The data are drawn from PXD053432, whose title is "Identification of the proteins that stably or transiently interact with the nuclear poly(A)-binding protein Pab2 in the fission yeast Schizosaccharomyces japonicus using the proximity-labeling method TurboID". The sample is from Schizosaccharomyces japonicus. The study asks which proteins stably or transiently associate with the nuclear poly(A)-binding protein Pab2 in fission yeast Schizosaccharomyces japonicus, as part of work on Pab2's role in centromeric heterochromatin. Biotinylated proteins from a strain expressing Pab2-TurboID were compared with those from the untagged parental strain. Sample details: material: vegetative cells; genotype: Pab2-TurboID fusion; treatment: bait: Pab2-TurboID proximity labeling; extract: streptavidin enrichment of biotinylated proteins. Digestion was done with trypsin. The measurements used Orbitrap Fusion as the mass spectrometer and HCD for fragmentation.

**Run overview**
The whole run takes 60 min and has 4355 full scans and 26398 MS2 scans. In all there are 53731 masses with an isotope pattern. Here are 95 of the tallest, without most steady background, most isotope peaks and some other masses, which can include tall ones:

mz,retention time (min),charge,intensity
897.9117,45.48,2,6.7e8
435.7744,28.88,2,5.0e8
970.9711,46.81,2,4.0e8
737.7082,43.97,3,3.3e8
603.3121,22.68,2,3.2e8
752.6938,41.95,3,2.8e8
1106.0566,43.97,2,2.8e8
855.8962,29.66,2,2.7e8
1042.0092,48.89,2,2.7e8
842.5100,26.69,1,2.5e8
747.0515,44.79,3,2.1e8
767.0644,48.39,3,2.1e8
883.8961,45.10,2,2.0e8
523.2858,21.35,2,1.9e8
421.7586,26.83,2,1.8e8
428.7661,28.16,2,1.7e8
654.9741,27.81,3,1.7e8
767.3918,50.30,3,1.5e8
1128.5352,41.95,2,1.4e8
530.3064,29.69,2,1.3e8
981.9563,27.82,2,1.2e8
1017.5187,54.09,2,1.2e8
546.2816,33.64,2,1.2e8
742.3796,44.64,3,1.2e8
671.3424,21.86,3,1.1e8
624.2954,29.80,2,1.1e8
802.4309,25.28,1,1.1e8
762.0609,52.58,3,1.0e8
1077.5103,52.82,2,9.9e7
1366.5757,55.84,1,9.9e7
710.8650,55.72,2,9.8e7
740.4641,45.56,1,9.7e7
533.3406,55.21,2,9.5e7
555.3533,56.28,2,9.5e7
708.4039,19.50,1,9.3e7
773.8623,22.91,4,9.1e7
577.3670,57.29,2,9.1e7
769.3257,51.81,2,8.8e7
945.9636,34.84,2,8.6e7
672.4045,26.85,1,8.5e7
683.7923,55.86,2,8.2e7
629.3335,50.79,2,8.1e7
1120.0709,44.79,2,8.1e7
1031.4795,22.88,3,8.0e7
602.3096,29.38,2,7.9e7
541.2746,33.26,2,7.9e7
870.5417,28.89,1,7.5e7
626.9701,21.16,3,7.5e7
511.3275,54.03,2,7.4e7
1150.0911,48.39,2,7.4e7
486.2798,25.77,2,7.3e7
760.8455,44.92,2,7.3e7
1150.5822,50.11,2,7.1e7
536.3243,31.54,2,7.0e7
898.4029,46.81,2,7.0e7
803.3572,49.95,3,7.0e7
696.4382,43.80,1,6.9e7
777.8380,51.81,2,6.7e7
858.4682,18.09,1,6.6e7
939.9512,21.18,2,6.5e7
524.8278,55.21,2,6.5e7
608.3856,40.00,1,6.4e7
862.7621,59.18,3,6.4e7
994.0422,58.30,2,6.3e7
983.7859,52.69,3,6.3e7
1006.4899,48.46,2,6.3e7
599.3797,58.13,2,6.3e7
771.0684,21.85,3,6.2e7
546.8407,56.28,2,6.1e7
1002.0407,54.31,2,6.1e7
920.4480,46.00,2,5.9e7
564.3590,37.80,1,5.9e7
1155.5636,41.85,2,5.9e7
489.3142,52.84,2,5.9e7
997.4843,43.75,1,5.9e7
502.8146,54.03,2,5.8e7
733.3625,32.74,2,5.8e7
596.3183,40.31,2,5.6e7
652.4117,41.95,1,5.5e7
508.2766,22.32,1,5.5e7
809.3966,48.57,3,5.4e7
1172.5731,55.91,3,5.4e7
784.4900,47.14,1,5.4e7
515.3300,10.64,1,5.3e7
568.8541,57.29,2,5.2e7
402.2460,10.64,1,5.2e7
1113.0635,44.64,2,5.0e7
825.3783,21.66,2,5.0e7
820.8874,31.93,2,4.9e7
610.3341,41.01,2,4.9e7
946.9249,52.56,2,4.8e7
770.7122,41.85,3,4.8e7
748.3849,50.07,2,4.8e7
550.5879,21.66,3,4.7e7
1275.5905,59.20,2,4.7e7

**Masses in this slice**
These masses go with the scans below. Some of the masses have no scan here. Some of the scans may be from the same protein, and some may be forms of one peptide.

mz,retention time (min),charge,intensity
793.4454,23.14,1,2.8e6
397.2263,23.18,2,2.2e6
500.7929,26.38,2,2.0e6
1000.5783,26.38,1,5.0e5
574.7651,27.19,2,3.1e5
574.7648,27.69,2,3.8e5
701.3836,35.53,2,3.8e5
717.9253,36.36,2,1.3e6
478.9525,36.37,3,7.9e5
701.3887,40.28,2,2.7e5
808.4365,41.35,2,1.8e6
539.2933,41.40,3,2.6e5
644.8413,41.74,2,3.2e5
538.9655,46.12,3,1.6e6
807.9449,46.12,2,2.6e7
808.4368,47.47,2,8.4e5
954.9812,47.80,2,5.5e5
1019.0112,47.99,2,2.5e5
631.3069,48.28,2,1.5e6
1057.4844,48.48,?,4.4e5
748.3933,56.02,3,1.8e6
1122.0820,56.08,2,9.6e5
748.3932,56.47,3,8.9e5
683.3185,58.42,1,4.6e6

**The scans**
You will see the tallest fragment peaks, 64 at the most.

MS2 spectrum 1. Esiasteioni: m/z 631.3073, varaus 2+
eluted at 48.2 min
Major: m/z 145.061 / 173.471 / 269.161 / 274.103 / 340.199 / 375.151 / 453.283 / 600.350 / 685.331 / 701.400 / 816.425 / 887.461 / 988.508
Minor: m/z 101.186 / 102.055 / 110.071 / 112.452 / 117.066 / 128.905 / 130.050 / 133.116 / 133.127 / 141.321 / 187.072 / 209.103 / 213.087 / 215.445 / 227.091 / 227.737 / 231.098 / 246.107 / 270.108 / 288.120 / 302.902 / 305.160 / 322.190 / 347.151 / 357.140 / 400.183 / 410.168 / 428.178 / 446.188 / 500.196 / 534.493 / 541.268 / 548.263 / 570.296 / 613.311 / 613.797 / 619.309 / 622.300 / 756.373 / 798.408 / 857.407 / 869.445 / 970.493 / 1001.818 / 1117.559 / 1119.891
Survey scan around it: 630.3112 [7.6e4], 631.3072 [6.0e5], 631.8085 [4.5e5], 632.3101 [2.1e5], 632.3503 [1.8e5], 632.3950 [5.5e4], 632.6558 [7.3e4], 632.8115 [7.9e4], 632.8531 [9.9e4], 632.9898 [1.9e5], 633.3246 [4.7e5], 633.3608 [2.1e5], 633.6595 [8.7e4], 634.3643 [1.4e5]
Candidate peptides:
1. SGETADTFIAHL, 99%
Source protein: phosphopyruvate hydratase (SJAG_02369, B6K2A1)
Peak labels: 102.06 [Imm-E]; 110.07 [Imm-H]; 117.07 [a2]; 145.06 [b2]; 187.07 [internal-GE]; 209.10 [internal-AH]; 213.09 [internal-ET-H2O]; 231.10 [internal-ET]; 246.11 [a3]; 269.16 [y2]; 270.11 [internal-GET-H2O]; 274.10 [b3]; 288.12 [internal-GET]; 340.20 [y3]; 357.14 [b4-H2O]; 375.15 [b4]; 428.18 [b5-H2O]; 446.19 [b5]; 453.28 [y4]; 600.35 [y5]; 622.30 [precursor-H2O(2+)]; 701.40 [y6]; 798.41 [y7-H2O]; 816.43 [y7]; 869.45 [y8-H2O]; 887.46 [y8]; 970.49 [y9-H2O]; 988.51 [y9]; 1117.56 [y10]

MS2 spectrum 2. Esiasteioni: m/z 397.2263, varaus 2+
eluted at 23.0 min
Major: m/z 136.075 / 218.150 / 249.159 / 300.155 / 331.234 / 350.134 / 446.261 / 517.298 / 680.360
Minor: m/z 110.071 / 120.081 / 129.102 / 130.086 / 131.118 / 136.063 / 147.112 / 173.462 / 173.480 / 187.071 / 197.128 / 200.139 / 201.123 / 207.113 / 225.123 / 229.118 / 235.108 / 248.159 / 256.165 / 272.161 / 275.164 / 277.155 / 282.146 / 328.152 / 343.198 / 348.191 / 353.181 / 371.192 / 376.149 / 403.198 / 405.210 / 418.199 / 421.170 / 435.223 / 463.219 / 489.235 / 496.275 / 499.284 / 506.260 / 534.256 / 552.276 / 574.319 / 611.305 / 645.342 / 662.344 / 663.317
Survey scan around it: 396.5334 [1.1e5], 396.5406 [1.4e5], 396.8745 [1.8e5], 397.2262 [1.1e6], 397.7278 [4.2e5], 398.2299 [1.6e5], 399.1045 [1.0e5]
Candidate peptides:
1. IYADLAK, 99%
Source protein: phosphopyruvate hydratase (SJAG_02369, B6K2A1)
Peak labels: 129.10 [y1-H2O]; 130.09 [y1-NH3]; 136.08 [Imm-Y]; 147.11 [y1]; 187.07 [internal-AD]; 200.14 [y2-H2O]; 201.12 [y2-NH3]; 207.11 [internal-YA-CO]; 218.15 [y2]; 229.12 [internal-DL]; 235.11 [internal-YA]; 249.16 [a2]; 277.16 [b2]; 300.16 [internal-ADL]; 331.23 [y3]; 348.19 [b3]; 350.13 [internal-YAD]; 371.19 [internal-ADLA]; 435.22 [a4]; 446.26 [y4]; 463.22 [b4]; 499.28 [y5-H2O]; 517.30 [y5]; 662.34 [y6-H2O]; 680.36 [y6]

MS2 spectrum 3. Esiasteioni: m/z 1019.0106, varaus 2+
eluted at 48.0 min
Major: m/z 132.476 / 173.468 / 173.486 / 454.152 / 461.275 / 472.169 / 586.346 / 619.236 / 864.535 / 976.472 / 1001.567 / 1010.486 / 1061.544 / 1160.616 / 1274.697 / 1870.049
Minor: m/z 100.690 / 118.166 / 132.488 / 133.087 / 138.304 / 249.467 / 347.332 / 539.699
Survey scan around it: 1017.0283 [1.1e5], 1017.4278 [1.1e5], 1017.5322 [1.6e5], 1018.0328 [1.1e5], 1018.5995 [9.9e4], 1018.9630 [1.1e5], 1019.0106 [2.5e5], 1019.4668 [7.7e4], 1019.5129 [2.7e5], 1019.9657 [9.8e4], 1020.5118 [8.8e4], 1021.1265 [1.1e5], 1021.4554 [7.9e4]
Candidate peptides:
1. QASSDFQIVGDDLTVTNVK, 60%
Source protein: phosphopyruvate hydratase (SJAG_02369, B6K2A1), if the peptide is right
Peak labels: 461.28 [y4]; 472.17 [b5-NH3]; 619.24 [b6-NH3]; 976.47 [b9]; 1010.49 [precursor-NH3(2+)]; 1061.54 [y10]; 1160.62 [y11]

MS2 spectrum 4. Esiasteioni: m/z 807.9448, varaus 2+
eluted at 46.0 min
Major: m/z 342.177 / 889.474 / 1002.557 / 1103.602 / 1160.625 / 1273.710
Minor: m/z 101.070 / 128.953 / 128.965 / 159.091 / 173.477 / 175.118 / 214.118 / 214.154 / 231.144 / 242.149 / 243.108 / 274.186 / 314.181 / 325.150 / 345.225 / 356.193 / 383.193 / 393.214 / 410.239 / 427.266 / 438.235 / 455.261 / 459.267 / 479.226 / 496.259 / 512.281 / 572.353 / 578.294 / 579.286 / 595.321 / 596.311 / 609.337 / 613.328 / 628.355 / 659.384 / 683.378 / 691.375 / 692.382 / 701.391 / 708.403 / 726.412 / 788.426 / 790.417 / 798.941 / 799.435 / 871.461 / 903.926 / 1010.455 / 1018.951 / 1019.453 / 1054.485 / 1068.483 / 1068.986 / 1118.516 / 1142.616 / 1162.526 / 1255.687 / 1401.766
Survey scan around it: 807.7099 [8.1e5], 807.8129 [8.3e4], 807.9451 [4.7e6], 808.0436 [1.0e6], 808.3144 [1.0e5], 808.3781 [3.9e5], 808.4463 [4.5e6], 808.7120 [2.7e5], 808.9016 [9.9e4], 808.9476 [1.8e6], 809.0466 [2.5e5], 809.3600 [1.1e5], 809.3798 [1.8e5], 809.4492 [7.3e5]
Candidate peptides:
1. VNQIGTITESLNAVR, 99%
Source protein: phosphopyruvate hydratase (SJAG_02369, B6K2A1)
Peak labels: 101.07 [Imm-Q]; 175.12 [y1]; 214.12 [b2]; 214.15 [internal-QI-CO]; 242.15 [internal-QI]; 243.11 [internal-NQ]; 274.19 [y2]; 314.18 [a3]; 325.15 [b3-NH3]; 342.18 [b3]; 345.23 [y3]; 356.19 [internal-NQI]; 427.27 [a4]; 438.24 [b4-NH3]; 455.26 [b4]; 459.27 [y4]; 512.28 [b5]; 572.35 [y5]; 595.32 [b6-H2O]; 613.33 [b6]; 628.36 [y12-H2O(2+)]; 659.38 [y6]; 692.38 [y13-H2O(2+)]; 701.39 [y13(2+)]; 708.40 [b7-H2O]; 726.41 [b7]; 788.43 [y7]; 798.94 [precursor-H2O(2+)]; 799.44 [precursor-NH3(2+)]; 871.46 [y8-H2O]; 889.47 [y8]; 1002.56 [y9]; 1103.60 [y10]; 1142.62 [y11-H2O]; 1160.63 [y11]; 1255.69 [y12-H2O]; 1273.71 [y12]; 1401.77 [y13]

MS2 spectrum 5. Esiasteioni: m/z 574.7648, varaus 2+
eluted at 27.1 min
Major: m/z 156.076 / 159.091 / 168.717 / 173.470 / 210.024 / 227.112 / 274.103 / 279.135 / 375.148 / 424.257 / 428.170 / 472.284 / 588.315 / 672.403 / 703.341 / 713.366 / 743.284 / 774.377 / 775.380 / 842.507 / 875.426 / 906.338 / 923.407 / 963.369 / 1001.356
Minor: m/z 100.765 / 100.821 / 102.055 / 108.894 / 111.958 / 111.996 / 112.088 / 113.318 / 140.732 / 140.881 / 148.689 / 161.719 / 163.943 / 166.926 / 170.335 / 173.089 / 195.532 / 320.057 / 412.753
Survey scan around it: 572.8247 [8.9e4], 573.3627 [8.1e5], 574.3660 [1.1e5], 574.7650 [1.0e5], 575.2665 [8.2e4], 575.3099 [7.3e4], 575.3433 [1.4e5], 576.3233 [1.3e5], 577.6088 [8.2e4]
Compared with scan 1, this peptide measures about 113.09 Da lighter. The peaks in common include scan 1's b3 and b4. Shifted by that mass: scan 1's y2 to 156.08 (y1 here), y3 to 227.11 (y2 here), y6 to 588.32 (y5 here), y7 to 703.34 (y6 here), y8 to 774.38 (y7 here).
Candidate peptides:
1. SGETADTFIAH, 99%
Source protein: phosphopyruvate hydratase (SJAG_02369, B6K2A1)
Peak labels: 102.06 [Imm-E]; 156.08 [y1]; 227.11 [y2]; 274.10 [b3]; 375.15 [b4]; 428.17 [b5-H2O]; 588.32 [y5]; 703.34 [y6]; 774.38 [y7]; 875.43 [y8]

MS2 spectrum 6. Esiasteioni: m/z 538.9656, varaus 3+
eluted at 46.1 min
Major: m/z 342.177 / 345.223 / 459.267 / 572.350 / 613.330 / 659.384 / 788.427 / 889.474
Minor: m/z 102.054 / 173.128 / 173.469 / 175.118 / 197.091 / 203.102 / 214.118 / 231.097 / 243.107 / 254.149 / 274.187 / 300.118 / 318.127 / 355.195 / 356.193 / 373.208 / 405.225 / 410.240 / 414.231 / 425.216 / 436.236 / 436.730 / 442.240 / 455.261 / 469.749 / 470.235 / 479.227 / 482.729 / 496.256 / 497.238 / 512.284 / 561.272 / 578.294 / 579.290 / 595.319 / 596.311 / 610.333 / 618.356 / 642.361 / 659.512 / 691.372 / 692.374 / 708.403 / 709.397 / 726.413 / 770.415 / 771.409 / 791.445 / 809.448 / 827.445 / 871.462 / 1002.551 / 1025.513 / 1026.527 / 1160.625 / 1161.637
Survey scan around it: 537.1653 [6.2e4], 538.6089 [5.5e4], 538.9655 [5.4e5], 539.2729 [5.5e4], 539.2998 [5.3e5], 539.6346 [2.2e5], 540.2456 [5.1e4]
Same neutral mass as scan 4, at another charge and at about the same time. The peaks in common include that scan's y3, y4, y5, y6, y7, y8, y9 and y11.
Candidate peptides:
1. VNQIGTITESLNAVR, 99%
Source protein: phosphopyruvate hydratase (SJAG_02369, B6K2A1)
Peak labels: 102.05 [Imm-E]; 175.12 [y1]; 197.09 [b2-NH3]; 203.10 [internal-TE-CO]; 214.12 [b2]; 231.10 [internal-TE]; 243.11 [internal-NQ]; 274.19 [y2]; 300.12 [internal-TES-H2O]; 318.13 [internal-TES]; 342.18 [b3]; 345.22 [y3]; 356.19 [internal-NQI]; 373.21 [internal-GTIT]; 436.24 [y8-H2O(2+)]; 436.73 [y8-NH3(2+)]; 442.24 [y4-NH3]; 455.26 [b4]; 459.27 [y4]; 512.28 [b5]; 572.35 [y5]; 595.32 [b6-H2O]; 613.33 [b6]; 642.36 [y6-NH3]; 659.38 [y6]; 708.40 [b7-H2O]; 726.41 [b7]; 770.42 [y7-H2O]; 788.43 [y7]; 809.45 [b8-H2O]; 871.46 [y8-H2O]; 889.47 [y8]; 1002.55 [y9]; 1160.63 [y11]; 1161.64 [y11 isotope]

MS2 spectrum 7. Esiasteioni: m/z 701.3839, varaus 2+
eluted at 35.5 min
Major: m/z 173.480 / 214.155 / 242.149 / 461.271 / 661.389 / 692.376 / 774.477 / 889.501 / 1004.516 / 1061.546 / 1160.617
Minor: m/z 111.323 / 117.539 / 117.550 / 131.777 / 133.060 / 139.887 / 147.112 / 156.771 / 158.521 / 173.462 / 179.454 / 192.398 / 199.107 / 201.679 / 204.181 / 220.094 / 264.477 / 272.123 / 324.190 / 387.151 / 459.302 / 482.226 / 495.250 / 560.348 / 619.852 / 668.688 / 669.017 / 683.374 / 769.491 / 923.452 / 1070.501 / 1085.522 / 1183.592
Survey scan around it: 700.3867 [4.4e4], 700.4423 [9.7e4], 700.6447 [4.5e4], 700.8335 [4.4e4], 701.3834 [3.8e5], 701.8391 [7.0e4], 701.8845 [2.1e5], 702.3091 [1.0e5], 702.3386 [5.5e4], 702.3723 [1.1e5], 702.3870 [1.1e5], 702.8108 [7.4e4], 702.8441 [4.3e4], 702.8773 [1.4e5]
Candidate peptides:
1. QIVGDDLTVTNVK, 99%
Source protein: phosphopyruvate hydratase (SJAG_02369, B6K2A1)
Peak labels: 147.11 [y1]; 214.16 [a2]; 242.15 [b2]; 272.12 [internal-VGD]; 324.19 [b3-NH3]; 387.15 [internal-VGDD]; 461.27 [y4]; 495.25 [b5-H2O]; 560.35 [y5]; 661.39 [y6]; 692.38 [precursor-H2O(2+)]; 774.48 [y7]; 889.50 [y8]; 1004.52 [y9]; 1061.55 [y10]; 1160.62 [y11]

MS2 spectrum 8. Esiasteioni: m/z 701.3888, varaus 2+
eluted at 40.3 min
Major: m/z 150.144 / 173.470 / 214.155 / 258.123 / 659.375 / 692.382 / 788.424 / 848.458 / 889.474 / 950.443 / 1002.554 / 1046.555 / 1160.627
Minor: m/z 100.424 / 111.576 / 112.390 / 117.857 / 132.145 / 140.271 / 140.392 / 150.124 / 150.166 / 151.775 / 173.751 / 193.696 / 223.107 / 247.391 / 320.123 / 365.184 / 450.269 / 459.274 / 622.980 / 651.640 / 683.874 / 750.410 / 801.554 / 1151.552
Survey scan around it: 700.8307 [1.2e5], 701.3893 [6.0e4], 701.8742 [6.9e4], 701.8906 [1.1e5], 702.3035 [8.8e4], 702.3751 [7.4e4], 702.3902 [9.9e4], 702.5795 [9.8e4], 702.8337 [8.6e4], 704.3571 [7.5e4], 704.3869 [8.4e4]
Relative to scan 6, this peptide measures about 213.11 Da lighter. Recurring here: that scan's y6, y7, y8, y9 and y11.
Candidate peptides:
1. QIGTITESLNAVR, 99%
Source protein: phosphopyruvate hydratase (SJAG_02369, B6K2A1)
Peak labels: 214.16 [a2]; 659.38 [y6]; 692.38 [precursor-H2O(2+)]; 788.42 [y7]; 889.47 [y8]; 1002.55 [y9]; 1160.63 [y11]

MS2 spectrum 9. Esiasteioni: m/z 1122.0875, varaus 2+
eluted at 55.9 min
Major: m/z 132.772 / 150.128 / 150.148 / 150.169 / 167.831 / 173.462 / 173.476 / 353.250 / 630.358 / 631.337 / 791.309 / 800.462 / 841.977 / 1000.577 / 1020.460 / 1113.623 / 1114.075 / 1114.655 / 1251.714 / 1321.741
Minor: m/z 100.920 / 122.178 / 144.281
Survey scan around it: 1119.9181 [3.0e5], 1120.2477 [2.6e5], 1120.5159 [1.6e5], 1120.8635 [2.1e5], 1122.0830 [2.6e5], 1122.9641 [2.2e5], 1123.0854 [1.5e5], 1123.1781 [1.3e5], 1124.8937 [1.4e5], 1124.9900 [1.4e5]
Candidate peptides:
1. SGETADTFIAHLTVGINAGQLK, 60%
Source protein: phosphopyruvate hydratase (SJAG_02369, B6K2A1), if the peptide is right
Peak labels: 630.36 [y6]; 791.31 [b8-H2O]; 800.46 [y8]; 841.98 [y16(2+)]; 1000.58 [y10]; 1321.74 [y13]

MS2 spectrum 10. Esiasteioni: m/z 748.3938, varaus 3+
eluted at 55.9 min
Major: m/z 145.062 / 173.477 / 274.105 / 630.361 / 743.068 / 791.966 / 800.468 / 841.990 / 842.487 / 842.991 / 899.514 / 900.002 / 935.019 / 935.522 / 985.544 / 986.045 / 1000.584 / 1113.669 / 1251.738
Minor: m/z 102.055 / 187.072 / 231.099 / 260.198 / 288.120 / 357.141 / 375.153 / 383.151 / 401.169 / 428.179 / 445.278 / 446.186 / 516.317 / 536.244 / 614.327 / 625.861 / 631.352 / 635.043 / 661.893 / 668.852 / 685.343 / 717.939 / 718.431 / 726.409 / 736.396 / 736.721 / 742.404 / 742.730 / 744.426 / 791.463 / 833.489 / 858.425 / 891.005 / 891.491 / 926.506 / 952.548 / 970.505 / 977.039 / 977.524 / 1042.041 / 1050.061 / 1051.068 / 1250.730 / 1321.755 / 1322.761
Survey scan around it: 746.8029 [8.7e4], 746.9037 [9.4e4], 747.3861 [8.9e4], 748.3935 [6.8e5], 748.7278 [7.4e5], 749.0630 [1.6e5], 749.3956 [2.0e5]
Relative to scan 1, the neutral mass is about 981.56 Da heavier. Shared peaks include that scan's b2, b3, b4 and b5. Moved by the same mass: that scan's y2 to 1250.73 (y12 here), y3 to 1321.76 (y13 here).
Candidate peptides:
1. SGETADTFIAHLTVGINAGQLK, 99%
Source protein: phosphopyruvate hydratase (SJAG_02369, B6K2A1)
Peak labels: 102.06 [Imm-E]; 145.06 [b2]; 187.07 [internal-GE]; 231.10 [internal-ET]; 260.20 [y2]; 274.11 [b3]; 288.12 [internal-GET]; 357.14 [b4-H2O]; 375.15 [b4]; 428.18 [b5-H2O]; 445.28 [y4]; 446.19 [b5]; 516.32 [y5]; 625.86 [y12(2+)]; 630.36 [y6]; 742.73 [precursor-NH3(3+)]; 743.07 [precursor-NH3(3+) isotope]; 791.46 [y15(2+)]; 800.47 [y8]; 841.99 [y16(2+)]; 842.49 [y16(2+) isotope]; 842.99 [y16(2+) 2nd isotope]; 926.51 [y18-NH3(2+)]; 935.02 [y18(2+)]; 935.52 [y18(2+) isotope]; 977.04 [y19-NH3(2+)]; 985.54 [y19(2+)]; 986.05 [y19(2+) isotope]; 1000.58 [y10]; 1050.06 [y20(2+)]; 1113.67 [y11]; 1250.73 [y12]; 1321.76 [y13]

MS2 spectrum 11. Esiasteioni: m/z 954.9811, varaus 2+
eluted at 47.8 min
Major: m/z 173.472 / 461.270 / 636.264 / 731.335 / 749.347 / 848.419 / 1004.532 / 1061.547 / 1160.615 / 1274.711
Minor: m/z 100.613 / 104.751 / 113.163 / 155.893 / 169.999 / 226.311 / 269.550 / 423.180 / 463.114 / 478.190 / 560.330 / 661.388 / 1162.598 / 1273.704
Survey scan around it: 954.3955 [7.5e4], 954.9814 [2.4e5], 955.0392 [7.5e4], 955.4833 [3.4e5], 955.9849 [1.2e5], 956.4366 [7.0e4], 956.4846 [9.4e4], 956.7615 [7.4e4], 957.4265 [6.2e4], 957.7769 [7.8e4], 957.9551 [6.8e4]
Against scan 7, the neutral mass is about 507.19 Da heavier. Recurring here: that scan's y4, y6, y9, y10 and y11. Moved by the same mass: scan 7's b2 to 749.35 (b7 here).
Candidate peptides:
1. ASSDFQIVGDDLTVTNVK, 90%
Source protein: phosphopyruvate hydratase (SJAG_02369, B6K2A1)
Peak labels: 461.27 [y4]; 478.19 [internal-SDFQ]; 560.33 [y5]; 636.26 [b6]; 661.39 [y6]; 731.34 [b7-H2O]; 749.35 [b7]; 848.42 [b8]; 1004.53 [y9]; 1061.55 [y10]; 1160.62 [y11]; 1273.70 [y12]

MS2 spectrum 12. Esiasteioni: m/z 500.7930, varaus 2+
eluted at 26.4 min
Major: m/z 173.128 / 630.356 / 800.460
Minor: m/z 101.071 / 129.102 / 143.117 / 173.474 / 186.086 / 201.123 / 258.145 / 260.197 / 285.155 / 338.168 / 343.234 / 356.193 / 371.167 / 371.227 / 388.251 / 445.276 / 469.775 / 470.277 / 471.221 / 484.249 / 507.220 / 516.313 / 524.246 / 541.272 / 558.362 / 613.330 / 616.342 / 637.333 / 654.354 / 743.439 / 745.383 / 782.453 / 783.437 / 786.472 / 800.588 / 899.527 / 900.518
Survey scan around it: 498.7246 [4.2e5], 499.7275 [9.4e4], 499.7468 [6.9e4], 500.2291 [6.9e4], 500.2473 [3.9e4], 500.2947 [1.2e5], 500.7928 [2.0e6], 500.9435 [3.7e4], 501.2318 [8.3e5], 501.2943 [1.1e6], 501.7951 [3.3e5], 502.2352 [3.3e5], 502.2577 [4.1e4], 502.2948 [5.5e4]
Relative to scan 10, the neutral mass is about 1242.59 Da lighter. Recurring here: that scan's y2, y4, y5, y6 and y8.
Candidate peptides:
1. TVGINAGQLK, 99%
Source protein: phosphopyruvate hydratase (SJAG_02369, B6K2A1)
Peak labels: 101.07 [Imm-Q]; 129.10 [y1-H2O]; 173.13 [a2]; 186.09 [internal-NA]; 201.12 [b2]; 258.15 [b3]; 260.20 [y2]; 285.16 [internal-GIN]; 343.23 [a4]; 356.19 [internal-GINA]; 371.17 [internal-NAGQ]; 371.23 [b4]; 388.25 [y3]; 445.28 [y4]; 516.31 [y5]; 613.33 [b7]; 630.36 [y6]; 743.44 [y7]; 783.44 [y8-NH3]; 800.46 [y8]; 899.53 [y9]

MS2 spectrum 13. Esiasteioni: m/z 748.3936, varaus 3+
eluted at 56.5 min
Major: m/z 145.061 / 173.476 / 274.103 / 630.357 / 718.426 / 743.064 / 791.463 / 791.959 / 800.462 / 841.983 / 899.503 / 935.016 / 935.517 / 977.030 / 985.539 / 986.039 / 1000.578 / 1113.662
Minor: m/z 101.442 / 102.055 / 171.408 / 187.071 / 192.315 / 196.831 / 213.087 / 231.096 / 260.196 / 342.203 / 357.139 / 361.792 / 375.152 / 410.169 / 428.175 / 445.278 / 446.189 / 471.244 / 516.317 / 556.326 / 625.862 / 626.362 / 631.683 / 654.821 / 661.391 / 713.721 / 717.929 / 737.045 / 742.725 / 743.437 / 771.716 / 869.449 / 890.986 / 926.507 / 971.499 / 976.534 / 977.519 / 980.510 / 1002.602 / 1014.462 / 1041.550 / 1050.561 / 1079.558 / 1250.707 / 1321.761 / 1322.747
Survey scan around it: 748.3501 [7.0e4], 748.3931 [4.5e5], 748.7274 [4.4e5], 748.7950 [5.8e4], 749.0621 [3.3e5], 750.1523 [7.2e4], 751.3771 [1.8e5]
The same precursor as scan 10. Shared peaks include that scan's y11, y12, y12(2+), y13, y15(2+), y16(2+), y18(2+) and y19(2+).
Candidate peptides:
1. SGETADTFIAHLTVGINAGQLK, 99%
Source protein: phosphopyruvate hydratase (SJAG_02369, B6K2A1)
Peak labels: 102.06 [Imm-E]; 145.06 [b2]; 187.07 [internal-GE]; 213.09 [internal-ET-H2O]; 231.10 [internal-ET]; 260.20 [y2]; 274.10 [b3]; 357.14 [b4-H2O]; 375.15 [b4]; 428.18 [b5-H2O]; 445.28 [y4]; 446.19 [b5]; 516.32 [y5]; 625.86 [y12(2+)]; 626.36 [y12(2+) isotope]; 630.36 [y6]; 661.39 [y13(2+)]; 717.93 [y14(2+)]; 718.43 [y14(2+) isotope]; 742.73 [precursor-NH3(3+)]; 743.06 [precursor-NH3(3+) isotope]; 743.44 [y7]; 791.46 [y15(2+)]; 791.96 [y15(2+) isotope]; 800.46 [y8]; 841.98 [y16(2+)]; 890.99 [y17-NH3(2+)]; 899.50 [y17(2+)]; 926.51 [y18-NH3(2+)]; 935.02 [y18(2+)]; 935.52 [y18(2+) isotope]; 976.53 [y19-H2O(2+)]; 977.03 [y19-NH3(2+)]; 985.54 [y19(2+)]; 986.04 [y19(2+) isotope]; 1000.58 [y10]; 1041.55 [y20-NH3(2+)]; 1113.66 [y11]; 1250.71 [y12]; 1321.76 [y13]

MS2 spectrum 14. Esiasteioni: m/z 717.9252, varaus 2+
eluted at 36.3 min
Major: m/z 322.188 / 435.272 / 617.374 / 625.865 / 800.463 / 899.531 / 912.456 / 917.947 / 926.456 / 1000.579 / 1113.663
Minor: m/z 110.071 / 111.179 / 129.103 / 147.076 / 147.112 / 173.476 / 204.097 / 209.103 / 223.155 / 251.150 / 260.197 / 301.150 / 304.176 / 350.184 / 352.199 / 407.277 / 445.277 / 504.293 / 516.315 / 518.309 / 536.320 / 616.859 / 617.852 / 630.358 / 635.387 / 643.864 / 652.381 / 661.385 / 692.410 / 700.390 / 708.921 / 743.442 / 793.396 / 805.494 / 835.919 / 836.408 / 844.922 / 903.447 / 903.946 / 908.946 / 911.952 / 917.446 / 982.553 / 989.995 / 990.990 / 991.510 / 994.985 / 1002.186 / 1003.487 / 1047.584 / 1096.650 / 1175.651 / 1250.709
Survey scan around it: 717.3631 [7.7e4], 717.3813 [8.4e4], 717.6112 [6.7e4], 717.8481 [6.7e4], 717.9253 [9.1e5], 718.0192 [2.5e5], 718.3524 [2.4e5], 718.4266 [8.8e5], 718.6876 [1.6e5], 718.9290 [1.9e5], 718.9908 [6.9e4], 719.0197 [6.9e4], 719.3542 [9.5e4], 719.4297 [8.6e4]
Relative to scan 12, this peptide measures about 434.26 Da heavier. Recurring here: scan 12's y2, y4, y5, y6, y7, y8 and y9. Moved by the same mass: that scan's b2 to 635.39 (b6 here), b3 to 692.41 (b7 here), b4 to 805.49 (b8 here).
Candidate peptides:
1. IAHLTVGINAGQLK, 99%
Source protein: phosphopyruvate hydratase (SJAG_02369, B6K2A1)
Peak labels: 110.07 [Imm-H]; 129.10 [y1-H2O]; 147.11 [y1]; 209.10 [internal-AH]; 223.16 [internal-HL-CO]; 251.15 [internal-HL]; 260.20 [y2]; 304.18 [b3-H2O]; 322.19 [b3]; 352.20 [internal-HLT]; 407.28 [a4]; 435.27 [b4]; 445.28 [y4]; 516.32 [y5]; 518.31 [b5-H2O]; 536.32 [b5]; 616.86 [y12-H2O(2+)]; 617.37 [b6-H2O]; 625.87 [y12(2+)]; 630.36 [y6]; 635.39 [b6]; 652.38 [y13-H2O(2+)]; 661.39 [y13(2+)]; 692.41 [b7]; 708.92 [precursor-H2O(2+)]; 743.44 [y7]; 800.46 [y8]; 805.49 [b8]; 899.53 [y9]; 1000.58 [y10]; 1113.66 [y11]; 1175.65 [b12]

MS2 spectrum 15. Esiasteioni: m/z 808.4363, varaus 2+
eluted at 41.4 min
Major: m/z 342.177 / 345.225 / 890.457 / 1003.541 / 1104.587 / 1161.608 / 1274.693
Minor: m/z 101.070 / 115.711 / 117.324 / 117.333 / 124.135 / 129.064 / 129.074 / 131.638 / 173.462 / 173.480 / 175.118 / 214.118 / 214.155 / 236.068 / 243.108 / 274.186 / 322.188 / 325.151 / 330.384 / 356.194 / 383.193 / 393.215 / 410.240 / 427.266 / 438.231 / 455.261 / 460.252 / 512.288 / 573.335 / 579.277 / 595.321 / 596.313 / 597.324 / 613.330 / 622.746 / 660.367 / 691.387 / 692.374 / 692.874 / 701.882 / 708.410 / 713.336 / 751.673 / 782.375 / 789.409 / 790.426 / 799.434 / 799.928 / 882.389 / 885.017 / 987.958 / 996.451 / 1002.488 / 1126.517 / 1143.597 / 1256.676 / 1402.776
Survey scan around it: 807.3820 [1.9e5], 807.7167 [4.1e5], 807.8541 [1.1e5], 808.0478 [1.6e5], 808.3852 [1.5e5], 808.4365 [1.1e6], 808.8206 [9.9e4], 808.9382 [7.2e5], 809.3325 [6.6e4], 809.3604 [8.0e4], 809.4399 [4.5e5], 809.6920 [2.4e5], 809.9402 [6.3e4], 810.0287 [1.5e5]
Against scan 4, the neutral mass is about 0.98 Da heavier. Recurring here: that scan's b2, b3, b4, b5, b6, y1, y2 and y3. Shifted by that mass: scan 4's y4 to 460.25, y5 to 573.34, y6 to 660.37, y7 to 789.41, y8 to 890.46.
Candidate peptides:
1. VNQIGTITESLN[Deamidated]AVR, 99%
Source protein: phosphopyruvate hydratase (SJAG_02369, B6K2A1)
Peak labels: 101.07 [Imm-Q]; 175.12 [y1]; 214.12 [b2]; 243.11 [internal-NQ]; 274.19 [y2]; 325.15 [b3-NH3]; 342.18 [b3]; 345.23 [y3]; 356.19 [internal-NQI]; 427.27 [a4]; 438.23 [b4-NH3]; 455.26 [b4]; 460.25 [y4]; 512.29 [b5]; 573.34 [y5]; 595.32 [b6-H2O]; 613.33 [b6]; 660.37 [y6]; 692.87 [y13-H2O(2+)]; 701.88 [y13(2+)]; 708.41 [b7-H2O]; 789.41 [y7]; 799.43 [precursor-H2O(2+)]; 799.93 [precursor-NH3(2+)]; 890.46 [y8]; 1003.54 [y9]; 1104.59 [y10]; 1143.60 [y11-H2O]; 1161.61 [y11]; 1256.68 [y12-H2O]; 1274.69 [y12]

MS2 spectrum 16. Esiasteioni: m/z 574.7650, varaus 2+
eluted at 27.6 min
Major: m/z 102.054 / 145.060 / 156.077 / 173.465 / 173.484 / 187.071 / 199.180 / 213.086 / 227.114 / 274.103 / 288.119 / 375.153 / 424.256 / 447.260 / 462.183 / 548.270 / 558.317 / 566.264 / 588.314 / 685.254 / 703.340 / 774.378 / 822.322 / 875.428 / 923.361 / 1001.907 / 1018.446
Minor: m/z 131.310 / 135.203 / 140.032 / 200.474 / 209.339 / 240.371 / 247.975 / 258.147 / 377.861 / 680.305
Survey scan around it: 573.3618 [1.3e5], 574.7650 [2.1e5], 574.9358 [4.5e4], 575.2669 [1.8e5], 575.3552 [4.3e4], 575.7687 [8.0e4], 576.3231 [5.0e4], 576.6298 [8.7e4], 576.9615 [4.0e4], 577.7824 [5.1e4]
Same precursor as scan 5. Shared peaks include scan 5's b3, b4, y1, y2, y5, y6, y7 and y8.
Candidate peptides:
1. SGETADTFIAH, 99%
Source protein: phosphopyruvate hydratase (SJAG_02369, B6K2A1)
Peak labels: 102.05 [Imm-E]; 145.06 [b2]; 156.08 [y1]; 227.11 [y2]; 274.10 [b3]; 288.12 [internal-GET]; 375.15 [b4]; 588.31 [y5]; 703.34 [y6]; 774.38 [y7]; 875.43 [y8]

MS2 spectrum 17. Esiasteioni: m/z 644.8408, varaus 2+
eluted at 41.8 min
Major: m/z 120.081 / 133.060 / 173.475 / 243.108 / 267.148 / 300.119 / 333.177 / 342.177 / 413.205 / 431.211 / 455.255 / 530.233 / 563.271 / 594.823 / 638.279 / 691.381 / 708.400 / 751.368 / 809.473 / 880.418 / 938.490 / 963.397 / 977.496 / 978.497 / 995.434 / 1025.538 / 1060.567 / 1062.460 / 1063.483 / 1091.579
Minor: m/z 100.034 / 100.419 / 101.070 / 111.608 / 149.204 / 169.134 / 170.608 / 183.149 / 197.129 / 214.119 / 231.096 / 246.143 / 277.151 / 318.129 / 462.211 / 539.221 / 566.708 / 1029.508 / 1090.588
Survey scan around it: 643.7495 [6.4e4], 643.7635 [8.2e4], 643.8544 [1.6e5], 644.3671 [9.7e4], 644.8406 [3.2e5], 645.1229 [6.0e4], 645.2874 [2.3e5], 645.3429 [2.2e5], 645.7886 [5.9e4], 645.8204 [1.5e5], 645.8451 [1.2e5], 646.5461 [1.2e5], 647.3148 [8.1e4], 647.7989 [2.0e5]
Compared with scan 6, the neutral mass is about 326.21 Da lighter. The peaks in common include scan 6's b2, b3 and b4. Shifted by that mass: scan 6's y4 to 133.06 (y1 here), y5 to 246.14 (y2 here), y6 to 333.18 (y3 here), y7 to 462.21 (y4 here), y8 to 563.27 (y5 here).
Candidate peptides:
1. VNQIGTITESLN, 99%
Source protein: phosphopyruvate hydratase (SJAG_02369, B6K2A1)
Peak labels: 101.07 [Imm-Q]; 133.06 [y1]; 214.12 [b2]; 246.14 [y2]; 300.12 [internal-TES-H2O]; 318.13 [internal-TES]; 333.18 [y3]; 342.18 [b3]; 431.21 [internal-ITES]; 455.26 [b4]; 462.21 [y4]; 563.27 [y5]; 708.40 [b7-H2O]; 938.49 [b9-H2O]; 1025.54 [b10-H2O]

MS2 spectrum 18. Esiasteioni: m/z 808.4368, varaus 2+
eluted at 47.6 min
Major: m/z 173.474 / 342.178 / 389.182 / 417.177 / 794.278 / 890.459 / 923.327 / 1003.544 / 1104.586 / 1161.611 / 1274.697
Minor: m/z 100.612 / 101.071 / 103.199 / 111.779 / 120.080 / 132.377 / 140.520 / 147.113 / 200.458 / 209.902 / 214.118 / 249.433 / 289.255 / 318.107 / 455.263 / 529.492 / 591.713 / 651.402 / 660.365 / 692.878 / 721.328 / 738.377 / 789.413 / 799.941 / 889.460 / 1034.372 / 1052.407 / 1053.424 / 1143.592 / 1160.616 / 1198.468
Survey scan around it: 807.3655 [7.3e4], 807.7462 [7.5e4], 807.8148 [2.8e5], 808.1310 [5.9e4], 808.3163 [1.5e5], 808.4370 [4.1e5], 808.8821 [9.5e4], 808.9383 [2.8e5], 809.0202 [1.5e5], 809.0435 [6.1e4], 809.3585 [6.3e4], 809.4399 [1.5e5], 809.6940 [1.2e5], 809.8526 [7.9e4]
Same precursor as scan 15, but 6 min later. Recurring here: scan 15's b4, y6, y7, y8, y9, y10, y11 and y12.
Candidate peptides:
1. VNQIGTITESLN[Deamidated]AVR, 85%
Source protein: phosphopyruvate hydratase (SJAG_02369, B6K2A1)
Peak labels: 101.07 [Imm-Q]; 214.12 [b2]; 342.18 [b3]; 455.26 [b4]; 660.37 [y6]; 692.88 [y13-H2O(2+)]; 789.41 [y7]; 890.46 [y8]; 1003.54 [y9]; 1104.59 [y10]; 1143.59 [y11-H2O]; 1161.61 [y11]; 1274.70 [y12]

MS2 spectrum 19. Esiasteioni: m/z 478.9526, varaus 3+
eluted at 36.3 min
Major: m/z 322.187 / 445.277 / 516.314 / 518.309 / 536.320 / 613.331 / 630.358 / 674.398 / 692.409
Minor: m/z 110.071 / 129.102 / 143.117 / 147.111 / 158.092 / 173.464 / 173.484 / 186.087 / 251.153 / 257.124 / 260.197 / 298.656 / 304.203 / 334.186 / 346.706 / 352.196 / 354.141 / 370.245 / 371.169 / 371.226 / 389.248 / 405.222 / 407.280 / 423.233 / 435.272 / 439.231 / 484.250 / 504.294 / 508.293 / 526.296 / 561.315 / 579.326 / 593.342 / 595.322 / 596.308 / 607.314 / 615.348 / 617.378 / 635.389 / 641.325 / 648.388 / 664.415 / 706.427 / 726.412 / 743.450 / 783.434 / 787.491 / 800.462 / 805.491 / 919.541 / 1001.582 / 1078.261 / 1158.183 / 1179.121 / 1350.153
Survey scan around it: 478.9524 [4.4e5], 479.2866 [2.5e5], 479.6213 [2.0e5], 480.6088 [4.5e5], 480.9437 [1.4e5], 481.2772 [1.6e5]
Same neutral mass as scan 14, at another charge and at about the same time. Recurring here: scan 14's b7, b8, y1, y2, y4, y5, y6 and y8.
Candidate peptides:
1. IAHLTVGINAGQLK, 99%
Source protein: phosphopyruvate hydratase (SJAG_02369, B6K2A1)
Peak labels: 110.07 [Imm-H]; 129.10 [y1-H2O]; 147.11 [y1]; 158.09 [internal-NA-CO]; 186.09 [internal-NA]; 251.15 [internal-HL]; 257.12 [internal-AGQ]; 260.20 [y2]; 322.19 [b3]; 334.19 [internal-HLT-H2O]; 346.71 [b7(2+)]; 352.20 [internal-HLT]; 370.25 [y3-H2O]; 371.17 [internal-NAGQ]; 371.23 [y3-NH3]; 423.23 [internal-AHLT]; 435.27 [b4]; 445.28 [y4]; 516.31 [y5]; 518.31 [b5-H2O]; 536.32 [b5]; 579.33 [b12-H2O(2+)]; 613.33 [y6-NH3]; 617.38 [b6-H2O]; 630.36 [y6]; 635.39 [b6]; 664.42 [a7]; 674.40 [b7-H2O]; 692.41 [b7]; 726.41 [y7-NH3]; 783.43 [y8-NH3]; 800.46 [y8]; 805.49 [b8]; 919.54 [b9]

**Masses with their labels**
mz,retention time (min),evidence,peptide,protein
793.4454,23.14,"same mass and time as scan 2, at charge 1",IYADLAK,phosphopyruvate hydratase (B6K2A1)
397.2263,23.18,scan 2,IYADLAK,phosphopyruvate hydratase (B6K2A1)
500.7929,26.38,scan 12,TVGINAGQLK,phosphopyruvate hydratase (B6K2A1)
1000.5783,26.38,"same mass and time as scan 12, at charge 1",TVGINAGQLK,phosphopyruvate hydratase (B6K2A1)
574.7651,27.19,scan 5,SGETADTFIAH,phosphopyruvate hydratase (B6K2A1)
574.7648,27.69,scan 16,SGETADTFIAH,phosphopyruvate hydratase (B6K2A1)
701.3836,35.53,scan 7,QIVGDDLTVTNVK,phosphopyruvate hydratase (B6K2A1)
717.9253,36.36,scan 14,IAHLTVGINAGQLK,phosphopyruvate hydratase (B6K2A1)
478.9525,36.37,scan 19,IAHLTVGINAGQLK,phosphopyruvate hydratase (B6K2A1)
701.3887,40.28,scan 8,QIGTITESLNAVR,phosphopyruvate hydratase (B6K2A1)
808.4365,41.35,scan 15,VNQIGTITESLN[Deamidated]AVR,phosphopyruvate hydratase (B6K2A1)
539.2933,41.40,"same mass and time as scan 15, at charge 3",VNQIGTITESLN[Deamidated]AVR,phosphopyruvate hydratase (B6K2A1)
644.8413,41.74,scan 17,VNQIGTITESLN,phosphopyruvate hydratase (B6K2A1)
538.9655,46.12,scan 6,VNQIGTITESLNAVR,phosphopyruvate hydratase (B6K2A1)
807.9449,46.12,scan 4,VNQIGTITESLNAVR,phosphopyruvate hydratase (B6K2A1)
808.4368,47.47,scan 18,VNQIGTITESLN[Deamidated]AVR,phosphopyruvate hydratase (B6K2A1)
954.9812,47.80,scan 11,ASSDFQIVGDDLTVTNVK,phosphopyruvate hydratase (B6K2A1)
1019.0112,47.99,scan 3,QASSDFQIVGDDLTVTNVK (uncertain),"phosphopyruvate hydratase (B6K2A1), if the peptide is right"
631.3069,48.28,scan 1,SGETADTFIAHL,phosphopyruvate hydratase (B6K2A1)
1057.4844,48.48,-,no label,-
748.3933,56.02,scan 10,SGETADTFIAHLTVGINAGQLK,phosphopyruvate hydratase (B6K2A1)
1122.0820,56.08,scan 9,SGETADTFIAHLTVGINAGQLK (uncertain),"phosphopyruvate hydratase (B6K2A1), if the peptide is right"
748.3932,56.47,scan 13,SGETADTFIAHLTVGINAGQLK,phosphopyruvate hydratase (B6K2A1)
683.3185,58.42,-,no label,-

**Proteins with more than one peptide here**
- Scans 1, 2, 4, 5, 6, 7, 8, 10, 11, 12, 13, 14, 15, 16, 17, 18 and 19: 11 peptides of phosphopyruvate hydratase (SJAG_02369, B6K2A1). These scans cover residues 281-287, 311-328, 346-360, 375-386 and 543-564 of its 609 residues. Scans 3 and 9 may belong here too.